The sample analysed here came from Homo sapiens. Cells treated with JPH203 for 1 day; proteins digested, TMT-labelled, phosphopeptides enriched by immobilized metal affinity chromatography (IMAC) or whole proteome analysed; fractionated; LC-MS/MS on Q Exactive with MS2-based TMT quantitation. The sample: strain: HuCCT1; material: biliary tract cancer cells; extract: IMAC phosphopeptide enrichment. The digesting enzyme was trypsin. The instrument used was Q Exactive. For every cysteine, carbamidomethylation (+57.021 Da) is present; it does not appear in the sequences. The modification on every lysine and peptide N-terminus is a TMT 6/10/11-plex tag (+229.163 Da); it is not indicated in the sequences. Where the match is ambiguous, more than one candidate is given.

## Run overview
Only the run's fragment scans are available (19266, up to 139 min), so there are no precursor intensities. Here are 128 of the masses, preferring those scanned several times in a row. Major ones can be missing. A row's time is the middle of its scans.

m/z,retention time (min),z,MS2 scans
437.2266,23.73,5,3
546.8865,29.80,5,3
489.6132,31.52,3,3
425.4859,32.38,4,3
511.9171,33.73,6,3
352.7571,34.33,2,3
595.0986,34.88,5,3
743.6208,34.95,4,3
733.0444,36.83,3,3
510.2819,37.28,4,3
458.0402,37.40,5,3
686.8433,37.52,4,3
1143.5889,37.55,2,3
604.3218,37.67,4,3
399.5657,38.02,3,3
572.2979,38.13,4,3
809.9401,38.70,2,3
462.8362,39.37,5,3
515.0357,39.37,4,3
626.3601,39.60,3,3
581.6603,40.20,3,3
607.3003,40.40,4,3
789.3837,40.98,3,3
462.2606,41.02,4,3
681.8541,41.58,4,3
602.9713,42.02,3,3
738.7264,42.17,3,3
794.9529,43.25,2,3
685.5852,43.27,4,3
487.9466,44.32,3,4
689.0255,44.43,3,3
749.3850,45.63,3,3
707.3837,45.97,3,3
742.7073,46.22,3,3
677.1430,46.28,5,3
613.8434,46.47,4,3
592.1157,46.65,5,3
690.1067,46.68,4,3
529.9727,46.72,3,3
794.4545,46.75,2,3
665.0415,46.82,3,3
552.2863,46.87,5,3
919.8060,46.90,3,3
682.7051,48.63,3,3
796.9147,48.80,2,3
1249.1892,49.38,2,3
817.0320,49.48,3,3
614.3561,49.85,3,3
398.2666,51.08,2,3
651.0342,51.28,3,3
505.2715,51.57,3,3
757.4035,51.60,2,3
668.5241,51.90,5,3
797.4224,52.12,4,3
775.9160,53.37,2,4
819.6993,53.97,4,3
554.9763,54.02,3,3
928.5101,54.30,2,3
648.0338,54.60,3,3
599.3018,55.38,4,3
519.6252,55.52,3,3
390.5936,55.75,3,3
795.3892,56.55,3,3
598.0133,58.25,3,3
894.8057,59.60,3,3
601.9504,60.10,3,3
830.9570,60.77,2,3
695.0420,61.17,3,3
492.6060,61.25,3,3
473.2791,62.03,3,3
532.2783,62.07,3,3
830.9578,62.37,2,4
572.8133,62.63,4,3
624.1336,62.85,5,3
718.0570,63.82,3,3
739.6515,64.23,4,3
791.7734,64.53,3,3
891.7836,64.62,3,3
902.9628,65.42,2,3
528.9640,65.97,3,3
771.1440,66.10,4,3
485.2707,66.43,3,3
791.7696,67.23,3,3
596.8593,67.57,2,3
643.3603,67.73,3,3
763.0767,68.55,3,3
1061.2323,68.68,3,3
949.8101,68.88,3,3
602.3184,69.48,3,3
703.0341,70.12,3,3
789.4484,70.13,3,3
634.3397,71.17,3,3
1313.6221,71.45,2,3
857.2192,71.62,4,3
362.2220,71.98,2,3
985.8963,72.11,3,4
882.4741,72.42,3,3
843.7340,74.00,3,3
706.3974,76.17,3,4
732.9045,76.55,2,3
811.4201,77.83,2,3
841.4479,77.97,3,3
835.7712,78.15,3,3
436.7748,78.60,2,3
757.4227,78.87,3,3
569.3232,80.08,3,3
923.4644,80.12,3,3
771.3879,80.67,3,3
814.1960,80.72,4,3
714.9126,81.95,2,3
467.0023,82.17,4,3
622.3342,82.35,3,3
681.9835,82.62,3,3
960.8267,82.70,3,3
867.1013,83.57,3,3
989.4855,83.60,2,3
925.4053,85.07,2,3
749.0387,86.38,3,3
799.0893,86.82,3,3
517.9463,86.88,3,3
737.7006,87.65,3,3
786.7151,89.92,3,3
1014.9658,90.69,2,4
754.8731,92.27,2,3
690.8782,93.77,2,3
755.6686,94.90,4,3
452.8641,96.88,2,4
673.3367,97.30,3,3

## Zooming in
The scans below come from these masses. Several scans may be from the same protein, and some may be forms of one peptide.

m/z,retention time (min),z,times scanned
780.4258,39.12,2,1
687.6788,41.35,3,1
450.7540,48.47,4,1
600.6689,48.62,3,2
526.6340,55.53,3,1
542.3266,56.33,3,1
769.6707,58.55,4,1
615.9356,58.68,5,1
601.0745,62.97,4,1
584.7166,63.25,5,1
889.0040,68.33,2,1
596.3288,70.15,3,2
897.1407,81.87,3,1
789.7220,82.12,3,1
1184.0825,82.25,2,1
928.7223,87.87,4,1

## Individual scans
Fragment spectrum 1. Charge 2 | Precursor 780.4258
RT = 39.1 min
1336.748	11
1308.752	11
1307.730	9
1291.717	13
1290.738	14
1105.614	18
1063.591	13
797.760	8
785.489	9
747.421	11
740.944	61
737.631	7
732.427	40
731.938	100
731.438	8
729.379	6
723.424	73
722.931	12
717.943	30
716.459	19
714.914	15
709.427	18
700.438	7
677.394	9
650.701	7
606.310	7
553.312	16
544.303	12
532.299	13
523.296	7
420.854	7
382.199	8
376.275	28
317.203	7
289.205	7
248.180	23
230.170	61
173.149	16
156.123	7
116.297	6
Hits:
1. SFGRS[+79.9663]PSRK (probable, 90%)
From: Zinc finger C3H1 domain-containing protein (ZFC3H1, O60293)
Identified fragments: 230.170 [tag ion] | 376.275 [y1] | 716.459 [y4] | 785.489 [y5-H3PO4] | 677.394 [b4] | 731.438 [precursor-H3PO4^2+] | 289.205 [a1] | 317.203 [b1]

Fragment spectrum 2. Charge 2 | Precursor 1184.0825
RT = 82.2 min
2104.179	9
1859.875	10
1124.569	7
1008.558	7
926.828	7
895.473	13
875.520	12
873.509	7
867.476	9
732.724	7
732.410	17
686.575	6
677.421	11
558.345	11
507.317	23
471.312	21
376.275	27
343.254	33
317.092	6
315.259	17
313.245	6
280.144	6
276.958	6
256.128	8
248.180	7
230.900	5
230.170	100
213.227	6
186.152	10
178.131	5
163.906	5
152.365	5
Hits:
1. LQSSSYLDDSS[+79.9663]PTGLMK (likely, 70%)
2. LQSSSYLDDS[+79.9663]SPTGLMK (unlikely, 25%)
The site of the modification is ambiguous.
From: Basic helix-loop-helix ARNT-like protein 2 (BMAL2, Q8WYA1)
Identified fragments (first sequence): 230.170 [tag ion] | 343.254 [b1] | 376.275 [y1] | 507.317 [y2] | 471.312 [b2] | 315.259 [a1] | 732.410 [b5] | 895.473 [b6] | 875.520 [y6] | 558.345 [b3] | 677.421 [y4] | 867.476 [a6] | 256.128 [int(PTG)] | 1008.558 [b7]

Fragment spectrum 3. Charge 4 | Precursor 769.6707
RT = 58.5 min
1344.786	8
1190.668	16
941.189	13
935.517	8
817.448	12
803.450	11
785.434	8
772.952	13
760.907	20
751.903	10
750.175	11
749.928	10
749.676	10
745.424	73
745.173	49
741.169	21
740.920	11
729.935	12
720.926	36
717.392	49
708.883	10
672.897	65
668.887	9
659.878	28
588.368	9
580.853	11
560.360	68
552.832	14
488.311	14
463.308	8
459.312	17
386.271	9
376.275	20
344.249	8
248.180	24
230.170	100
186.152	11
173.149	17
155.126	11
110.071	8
Hits:
1. RKYS[+79.9663]EVDDSLPSGGEKPSK (confident, 99%)
From: CTD small phosphatase-like protein 2 (CTDSPL2, Q05D32)
Identified fragments: 230.170 [tag ion] | 745.424 [precursor-H3PO4^4+ 13C] | 560.360 [y3] | 672.897 [y9^2+] | 717.392 [b8-H3PO4^2+] | 745.173 [precursor-H3PO4^4+] | 720.926 [y10-NH3^2+] | 659.878 [b7-H3PO4^2+] | 376.275 [y1] | 760.907 [b9-H3PO4^2+] | 459.312 [y4^2+] | 552.832 [b5-H3PO4^2+] | 488.311 [b4-H3PO4^2+] | 772.952 [y11^2+] | 817.448 [b10-H3PO4^2+] | 580.853 [y7^2+] | 386.271 [b1] | 1344.786 [y9] | 785.434 [int(PSGGEK)] | 463.308 [y2]

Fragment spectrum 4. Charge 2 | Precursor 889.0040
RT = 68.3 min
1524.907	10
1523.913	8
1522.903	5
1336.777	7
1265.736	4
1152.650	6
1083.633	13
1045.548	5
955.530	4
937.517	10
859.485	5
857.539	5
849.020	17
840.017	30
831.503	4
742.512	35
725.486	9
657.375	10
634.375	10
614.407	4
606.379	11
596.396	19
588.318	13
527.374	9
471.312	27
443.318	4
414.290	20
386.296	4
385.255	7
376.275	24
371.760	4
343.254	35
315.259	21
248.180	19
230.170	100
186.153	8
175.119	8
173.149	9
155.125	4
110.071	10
Hits:
1. LALS[+79.9663]PEDKPIR (confident, 99%)
From: Trinucleotide repeat-containing gene 18 protein (TNRC18, O15417)
Identified fragments: 230.170 [tag ion] | 742.512 [y4] | 343.254 [b1] | 840.017 [precursor-H3PO4^2+] | 315.259 [a1] | 414.290 [b2] | 596.396 [b4-H3PO4] | 1083.633 [y7] | 937.517 [b7-H3PO4] | 725.486 [y4-NH3] | 527.374 [b3] | 175.119 [y1] | 1336.777 [y10-H3PO4] | 385.255 [y3] | 1152.650 [y8-H3PO4] | 857.539 [y5] | 386.296 [a2] | 1265.736 [y9-H3PO4]

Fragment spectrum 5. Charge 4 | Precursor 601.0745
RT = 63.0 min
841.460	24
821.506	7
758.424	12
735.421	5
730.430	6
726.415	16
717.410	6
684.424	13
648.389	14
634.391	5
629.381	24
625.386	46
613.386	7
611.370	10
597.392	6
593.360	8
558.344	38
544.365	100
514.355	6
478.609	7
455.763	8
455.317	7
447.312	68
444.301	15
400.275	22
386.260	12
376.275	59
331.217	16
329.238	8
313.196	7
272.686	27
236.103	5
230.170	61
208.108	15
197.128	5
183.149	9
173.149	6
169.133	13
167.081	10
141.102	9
Hits:
1. TLNAET[+79.9663]PKSS[+79.9663]PLPAK (probable, 85%)
2. TLNAET[+79.9663]PKS[+79.9663]SPLPAK (unlikely, 10%)
The site of the modification is ambiguous.
From: 7SK snRNA methylphosphate capping enzyme (MEPCE, Q7L2J0)
Identified fragments (first sequence): 544.365 [y3] | 447.312 [y2] | 230.170 [tag ion] | 376.275 [y1] | 558.344 [b3] | 272.686 [y3^2+] | 629.381 [b4] | 841.460 [b6-H3PO4] | 331.217 [b1] | 444.301 [b2] | 648.389 [b8-H3PO4^2+] | 758.424 [b5] | 611.370 [b4-H2O] | 455.317 [int(PK)] | 730.430 [a5]

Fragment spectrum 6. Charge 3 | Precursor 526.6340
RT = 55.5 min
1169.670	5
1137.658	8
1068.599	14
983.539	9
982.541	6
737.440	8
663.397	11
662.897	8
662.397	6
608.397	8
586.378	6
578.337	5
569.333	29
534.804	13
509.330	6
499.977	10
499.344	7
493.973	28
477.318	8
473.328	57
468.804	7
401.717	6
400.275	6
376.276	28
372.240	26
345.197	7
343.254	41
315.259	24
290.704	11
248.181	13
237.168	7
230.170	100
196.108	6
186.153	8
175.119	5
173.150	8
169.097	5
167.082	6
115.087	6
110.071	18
Hits:
1. LPS[+79.9663]VENRPK (confident, 99%)
From: Trinucleotide repeat-containing gene 18 protein (TNRC18, O15417)
Identified fragments: 230.170 [tag ion] | 473.328 [y2] | 343.254 [b1] | 569.333 [y8-H3PO4^2+] | 493.973 [precursor-H3PO4^3+] | 376.276 [y1] | 372.240 [y4^2+] | 315.259 [a1] | 1137.658 [y8-H3PO4] | 608.397 [b4-H3PO4] | 737.440 [b5-H3PO4] | 237.168 [y2^2+] | 509.330 [b3-H3PO4]

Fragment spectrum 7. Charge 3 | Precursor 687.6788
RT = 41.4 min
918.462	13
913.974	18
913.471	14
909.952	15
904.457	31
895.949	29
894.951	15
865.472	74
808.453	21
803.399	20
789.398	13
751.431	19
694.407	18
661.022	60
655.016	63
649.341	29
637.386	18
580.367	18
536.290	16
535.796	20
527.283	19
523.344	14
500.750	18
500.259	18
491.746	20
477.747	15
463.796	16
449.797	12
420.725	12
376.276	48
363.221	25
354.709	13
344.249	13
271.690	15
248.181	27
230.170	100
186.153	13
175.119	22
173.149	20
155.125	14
Hits:
1. RRNS[+79.9663]CNVGGGGGGFK (confident, 99%)
From: 7SK snRNA methylphosphate capping enzyme (MEPCE, Q7L2J0)
Identified fragments: 230.170 [tag ion] | 865.472 [y8] | 655.016 [precursor-H3PO4^3+] | 376.276 [y1] | 363.221 [b4-H3PO4^2+] | 808.453 [y7] | 751.431 [y6] | 694.407 [y5] | 500.259 [b6-H3PO4^2+] | 580.367 [y3] | 637.386 [y4] | 271.690 [b2^2+] | 523.344 [y2] | 789.398 [y14-H3PO4^2+]

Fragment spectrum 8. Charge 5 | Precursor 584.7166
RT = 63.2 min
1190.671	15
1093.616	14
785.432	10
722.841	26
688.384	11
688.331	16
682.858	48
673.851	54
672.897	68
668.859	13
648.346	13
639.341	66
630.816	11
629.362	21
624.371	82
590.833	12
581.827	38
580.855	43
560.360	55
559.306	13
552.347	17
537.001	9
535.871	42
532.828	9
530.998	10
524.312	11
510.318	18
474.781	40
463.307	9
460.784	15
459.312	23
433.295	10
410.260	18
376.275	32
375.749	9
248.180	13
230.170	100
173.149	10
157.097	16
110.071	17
Against scan 3, the neutral mass is about 156.11 Da lighter. Recurring here: scan 3's y1, y2, y3, y4^2+, y7^2+ and y9^2+.
Hits:
1. KYS[+79.9663]EVDDSLPSGGEKPSK (confident, 99%)
From: CTD small phosphatase-like protein 2 (CTDSPL2, Q05D32)
Identified fragments: 230.170 [tag ion] | 624.371 [y8^2+] | 672.897 [y9^2+] | 639.341 [b7-H3PO4^2+] | 560.360 [y3] | 682.858 [b8-H3PO4^2+] | 580.855 [y7^2+] | 474.781 [b4-H3PO4^2+] | 581.827 [b6-H3PO4^2+] | 376.275 [y1] | 722.841 [b8-H2O^2+] | 459.312 [y4^2+] | 410.260 [b3-H3PO4^2+] | 552.347 [y6^2+] | 688.331 [b7^2+] | 524.312 [b5-H3PO4^2+] | 630.816 [b6^2+] | 785.432 [int(PSGGEK)] | 375.749 [b2^2+] | 463.307 [y2]

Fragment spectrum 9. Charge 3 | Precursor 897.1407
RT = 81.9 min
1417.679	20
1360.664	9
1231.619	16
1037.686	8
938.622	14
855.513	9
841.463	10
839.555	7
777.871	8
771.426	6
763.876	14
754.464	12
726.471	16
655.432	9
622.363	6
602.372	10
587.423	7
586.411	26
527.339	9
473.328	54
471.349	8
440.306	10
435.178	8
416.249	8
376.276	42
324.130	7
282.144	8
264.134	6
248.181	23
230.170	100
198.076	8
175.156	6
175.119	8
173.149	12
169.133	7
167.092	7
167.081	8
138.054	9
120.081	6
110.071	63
Hits:
1. PLSLNTCTDEGHVVLAS[+79.9663]PLK (confident, 98%)
From: 7SK snRNA methylphosphate capping enzyme (MEPCE, Q7L2J0)
Identified fragments: 230.170 [tag ion] | 110.071 [H immonium] | 376.276 [y1] | 586.411 [y3] | 1417.679 [b11] | 726.471 [y5-H3PO4] | 1231.619 [b9] | 938.622 [y7-H3PO4] | 754.464 [b5] | 440.306 [b2] | 1360.664 [b10] | 655.432 [y4-H3PO4] | 527.339 [b3] | 855.513 [b6] | 1037.686 [y8-H3PO4] | 471.349 [y2-H2O] | 777.871 [b12^2+] | 839.555 [y6-H3PO4] | 324.130 [int(EGH)]

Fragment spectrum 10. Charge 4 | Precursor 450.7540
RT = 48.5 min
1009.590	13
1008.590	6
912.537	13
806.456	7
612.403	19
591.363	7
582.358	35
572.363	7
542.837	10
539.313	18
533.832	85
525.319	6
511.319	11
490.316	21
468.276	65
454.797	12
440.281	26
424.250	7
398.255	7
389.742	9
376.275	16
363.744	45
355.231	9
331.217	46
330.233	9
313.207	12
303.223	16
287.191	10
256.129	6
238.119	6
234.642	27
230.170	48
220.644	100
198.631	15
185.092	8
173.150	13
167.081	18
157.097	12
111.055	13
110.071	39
Hits:
1. THAPSALS[+79.9663]PPRK (confident, 99%)
From: Trinucleotide repeat-containing gene 18 protein (TNRC18, O15417)
Identified fragments: 533.832 [y8-H3PO4^2+] | 468.276 [b2] | 230.170 [tag ion] | 331.217 [b1] | 363.744 [y4^2+] | 110.071 [H immonium] | 582.358 [y9-H3PO4^2+] | 234.642 [b2^2+] | 440.281 [a2] | 490.316 [y7-H3PO4^2+] | 612.403 [y3-NH3] | 539.313 [b3] | 167.081 [int(PS-H2O)] | 303.223 [a1] | 376.275 [y1] | 454.797 [y6-H3PO4^2+] | 157.097 [int(PS-CO)] | 511.319 [a3] | 355.231 [y4-NH3^2+] | 185.092 [int(PS)] | 398.255 [y5-H3PO4^2+] | 256.129 [int(APS)] | 238.119 [int(APS-H2O)]

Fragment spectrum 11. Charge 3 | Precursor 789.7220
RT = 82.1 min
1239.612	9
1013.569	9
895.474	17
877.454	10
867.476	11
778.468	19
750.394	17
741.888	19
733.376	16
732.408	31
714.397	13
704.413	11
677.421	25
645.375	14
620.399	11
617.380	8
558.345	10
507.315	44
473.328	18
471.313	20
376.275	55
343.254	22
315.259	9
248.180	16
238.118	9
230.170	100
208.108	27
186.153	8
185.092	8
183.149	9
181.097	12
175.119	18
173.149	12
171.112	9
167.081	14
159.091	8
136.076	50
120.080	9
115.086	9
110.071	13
Hits:
1. LQSSSYLDDSS[+79.9663]PTGLMK (likely, 70%)
2. LQSSSYLDDS[+79.9663]SPTGLMK (unlikely, 30%)
The site of the modification is ambiguous.
From: Basic helix-loop-helix ARNT-like protein 2 (BMAL2, Q8WYA1)
Identified fragments (first sequence): 230.170 [tag ion] | 376.275 [y1] | 136.076 [Y immonium] | 507.315 [y2] | 732.408 [b5] | 677.421 [y4] | 343.254 [b1] | 471.313 [b2] | 778.468 [y5] | 895.474 [b6] | 645.375 [b4] | 714.397 [b5-H2O] | 704.413 [a5] | 867.476 [a6] | 620.399 [y3] | 877.454 [b6-H2O] | 558.345 [b3] | 315.259 [a1] | 171.112 [int(GL)] | 617.380 [a4]

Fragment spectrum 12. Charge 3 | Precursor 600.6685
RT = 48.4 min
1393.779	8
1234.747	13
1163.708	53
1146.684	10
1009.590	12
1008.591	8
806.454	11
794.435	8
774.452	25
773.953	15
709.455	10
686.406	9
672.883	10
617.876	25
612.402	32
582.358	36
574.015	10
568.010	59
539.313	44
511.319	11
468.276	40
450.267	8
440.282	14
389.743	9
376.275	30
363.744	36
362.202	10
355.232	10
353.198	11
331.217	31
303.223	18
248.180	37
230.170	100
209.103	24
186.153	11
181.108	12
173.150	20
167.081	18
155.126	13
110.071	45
The same neutral mass as scan 10, at another charge and at about the same time. Shared peaks include that scan's b1, b2, b3, y1 and y4^2+.
Hits:
1. THAPSALS[+79.9663]PPRK (probable, 95%)
From: Trinucleotide repeat-containing gene 18 protein (TNRC18, O15417)
Identified fragments: 230.170 [tag ion] | 568.010 [precursor-H3PO4^3+] | 1163.708 [y9-H3PO4] | 110.071 [H immonium] | 539.313 [b3] | 468.276 [b2] | 582.358 [y9-H3PO4^2+] | 363.744 [y4^2+] | 612.402 [y3-NH3] | 331.217 [b1] | 376.275 [y1] | 617.876 [y10-H3PO4^2+] | 209.103 [int(HA)] | 303.223 [a1] | 440.282 [a2] | 1234.747 [y10-H3PO4] | 181.108 [int(HA-CO)] | 511.319 [a3] | 353.198 [b5-H2O^2+] | 362.202 [b5^2+] | 709.455 [y4-NH3] | 355.232 [y4-NH3^2+] | 686.406 [y11-H3PO4^2+] | 794.435 [b6] | 450.267 [b2-H2O]

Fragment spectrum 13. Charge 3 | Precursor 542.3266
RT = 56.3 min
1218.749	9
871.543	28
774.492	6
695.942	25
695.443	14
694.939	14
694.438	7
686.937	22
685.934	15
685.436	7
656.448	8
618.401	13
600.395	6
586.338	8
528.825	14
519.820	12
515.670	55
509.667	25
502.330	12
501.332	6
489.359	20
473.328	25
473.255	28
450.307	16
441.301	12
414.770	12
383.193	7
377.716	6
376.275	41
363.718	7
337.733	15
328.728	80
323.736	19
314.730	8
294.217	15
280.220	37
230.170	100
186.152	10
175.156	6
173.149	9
Hits:
1. KS[+79.9663]PGVEIK (confident, 99%)
From: BTB/POZ domain-containing protein KCTD3 (KCTD3, Q9Y597)
Identified fragments: 230.170 [tag ion] | 328.728 [b2-H3PO4^2+] | 376.275 [y1] | 871.543 [y6] | 509.667 [precursor-H3PO4^3+] | 489.359 [y2] | 294.217 [b1^2+] | 618.401 [y3] | 519.820 [b6-H3PO4^2+] | 656.448 [b2-H3PO4] | 383.193 [int(PGVE)] | 774.492 [y5] | 600.395 [y3-H2O] | 377.716 [b2^2+]

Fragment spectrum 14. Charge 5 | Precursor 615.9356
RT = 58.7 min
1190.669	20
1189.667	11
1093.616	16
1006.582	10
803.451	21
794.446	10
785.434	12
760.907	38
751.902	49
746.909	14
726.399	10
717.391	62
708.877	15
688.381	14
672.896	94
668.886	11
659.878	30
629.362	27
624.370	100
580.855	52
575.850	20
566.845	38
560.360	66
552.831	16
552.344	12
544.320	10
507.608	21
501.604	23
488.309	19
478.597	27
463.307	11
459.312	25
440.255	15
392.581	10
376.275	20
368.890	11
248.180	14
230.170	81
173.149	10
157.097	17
The same neutral mass as scan 3, in a different charge state and at about the same time. The peaks in common include scan 3's y1, y2, y3, y4^2+, y7^2+ and y9^2+.
Hits:
1. RKYS[+79.9663]EVDDSLPSGGEKPSK (confident, 99%)
From: CTD small phosphatase-like protein 2 (CTDSPL2, Q05D32)
Identified fragments: 624.370 [y8^2+] | 672.896 [y9^2+] | 230.170 [tag ion] | 560.360 [y3] | 717.391 [b8-H3PO4^2+] | 580.855 [y7^2+] | 760.907 [b9-H3PO4^2+] | 659.878 [b7-H3PO4^2+] | 459.312 [y4^2+] | 376.275 [y1] | 488.309 [b4-H3PO4^2+] | 552.831 [b5-H3PO4^2+] | 785.434 [int(PSGGEK)] | 552.344 [y6^2+] | 463.307 [y2]

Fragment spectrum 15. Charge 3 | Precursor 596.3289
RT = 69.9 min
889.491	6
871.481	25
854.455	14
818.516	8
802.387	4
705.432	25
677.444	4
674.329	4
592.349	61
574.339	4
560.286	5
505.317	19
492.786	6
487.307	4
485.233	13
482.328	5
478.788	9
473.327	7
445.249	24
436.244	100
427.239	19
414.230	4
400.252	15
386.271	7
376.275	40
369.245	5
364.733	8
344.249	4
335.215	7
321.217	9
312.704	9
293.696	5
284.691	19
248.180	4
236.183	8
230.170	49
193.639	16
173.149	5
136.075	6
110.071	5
Hits:
1. RIS[+79.9663]TSDILSEK (likely, 80%)
2. RIST[+79.9663]SDILSEK (unlikely, 20%)
The site of the modification is ambiguous.
From: Zinc finger C3H1 domain-containing protein (ZFC3H1, O60293)
Identified fragments (first sequence): 436.244 [b6-H3PO4^2+] | 592.349 [y3] | 230.170 [tag ion] | 376.275 [y1] | 705.432 [y4] | 871.481 [b6-H3PO4] | 505.317 [y2] | 284.691 [b3-H3PO4^2+] | 193.639 [b1^2+] | 485.233 [b6^2+] | 818.516 [y5] | 386.271 [b1] | 335.215 [b4-H3PO4^2+] | 492.786 [b7-H3PO4^2+] | 482.328 [b2-NH3] | 487.307 [y2-H2O] | 574.339 [y3-H2O]

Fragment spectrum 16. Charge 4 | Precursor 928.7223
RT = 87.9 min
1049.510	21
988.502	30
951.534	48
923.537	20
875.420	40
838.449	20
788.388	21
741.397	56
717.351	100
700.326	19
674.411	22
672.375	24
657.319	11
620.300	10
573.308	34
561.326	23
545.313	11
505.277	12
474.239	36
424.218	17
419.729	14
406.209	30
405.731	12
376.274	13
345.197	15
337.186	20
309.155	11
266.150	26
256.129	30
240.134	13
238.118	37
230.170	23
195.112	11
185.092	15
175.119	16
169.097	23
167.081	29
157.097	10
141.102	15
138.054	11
Hits:
1. DEVVS[+79.9663]PLPSALQGPSGSLSAPPAASVISAPPSSSSR (probable, 90%)
From: 7SK snRNA methylphosphate capping enzyme (MEPCE, Q7L2J0)
Identified fragments: 717.351 [y7] | 741.397 [b5-H3PO4] | 951.534 [b7-H3PO4] | 875.420 [y9] | 238.118 [int(PSA-H2O)] | 474.239 [b2] | 573.308 [b3] | 256.129 [int(PSA)] | 988.502 [y10] | 167.081 [int(PS-H2O)] | 266.150 [int(APP)] | 672.375 [b4] | 230.170 [tag ion] | 169.097 [int(AP)] | 1049.510 [b7] | 788.388 [y8] | 337.186 [int(APPA)] | 838.449 [b6-H3PO4] | 700.326 [y7-NH3] | 424.218 [int(PPAAS)] | 175.119 [y1] | 345.197 [b1] | 141.102 [int(AP-CO)] | 185.092 [int(PS)] | 240.134 [int(PAA)] | 195.112 [int(PP)] | 545.313 [a3] | 157.097 [int(PS-CO)] | 620.300 [y6]

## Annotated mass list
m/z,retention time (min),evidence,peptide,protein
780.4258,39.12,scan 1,SFGRS[+79.9663]PSRK,ZFC3H1
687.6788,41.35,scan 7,RRNS[+79.9663]CNVGGGGGGFK,MEPCE
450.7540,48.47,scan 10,THAPSALS[+79.9663]PPRK,TNRC18
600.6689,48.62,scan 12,THAPSALS[+79.9663]PPRK,TNRC18
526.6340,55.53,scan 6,LPS[+79.9663]VENRPK,TNRC18
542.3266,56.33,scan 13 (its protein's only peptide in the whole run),KS[+79.9663]PGVEIK,KCTD3 (rests on one peptide)
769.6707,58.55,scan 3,RKYS[+79.9663]EVDDSLPSGGEKPSK,CTDSPL2
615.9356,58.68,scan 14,RKYS[+79.9663]EVDDSLPSGGEKPSK,CTDSPL2
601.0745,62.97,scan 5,TLNAET[+79.9663]PKSS[+79.9663]PLPAK (site uncertain),MEPCE
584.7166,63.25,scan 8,KYS[+79.9663]EVDDSLPSGGEKPSK,CTDSPL2
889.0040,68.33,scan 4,LALS[+79.9663]PEDKPIR,TNRC18
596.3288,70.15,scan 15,RIS[+79.9663]TSDILSEK (site uncertain),ZFC3H1
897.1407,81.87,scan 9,PLSLNTCTDEGHVVLAS[+79.9663]PLK,MEPCE
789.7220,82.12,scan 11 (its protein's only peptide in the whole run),LQSSSYLDDSS[+79.9663]PTGLMK (site uncertain),BMAL2 (rests on one peptide)
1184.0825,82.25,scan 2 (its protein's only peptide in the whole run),LQSSSYLDDSS[+79.9663]PTGLMK (site uncertain),BMAL2 (rests on one peptide)
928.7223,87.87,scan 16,DEVVS[+79.9663]PLPSALQGPSGSLSAPPAASVISAPPSSSSR,MEPCE

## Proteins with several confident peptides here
- Scans 1 and 15: 2 peptides of Zinc finger C3H1 domain-containing protein (ZFC3H1, O60293). These scans cover residues 202-210 and 350-360 of its 1989 residues.
- Scans 3, 8 and 14: 2 peptides of CTD small phosphatase-like protein 2 (CTDSPL2, Q05D32). These scans cover residues 25-43 of its 466 residues.
- Scans 4, 6, 10 and 12: 3 peptides of Trinucleotide repeat-containing gene 18 protein (TNRC18, O15417). These scans cover residues 1124-1134, 1533-1544 and 2769-2777 of its 2968 residues.
- Scans 5, 7, 9 and 16: 4 peptides of 7SK snRNA methylphosphate capping enzyme (MEPCE, Q7L2J0). These scans cover residues 149-163, 208-222, 238-257 and 326-361 of its 689 residues.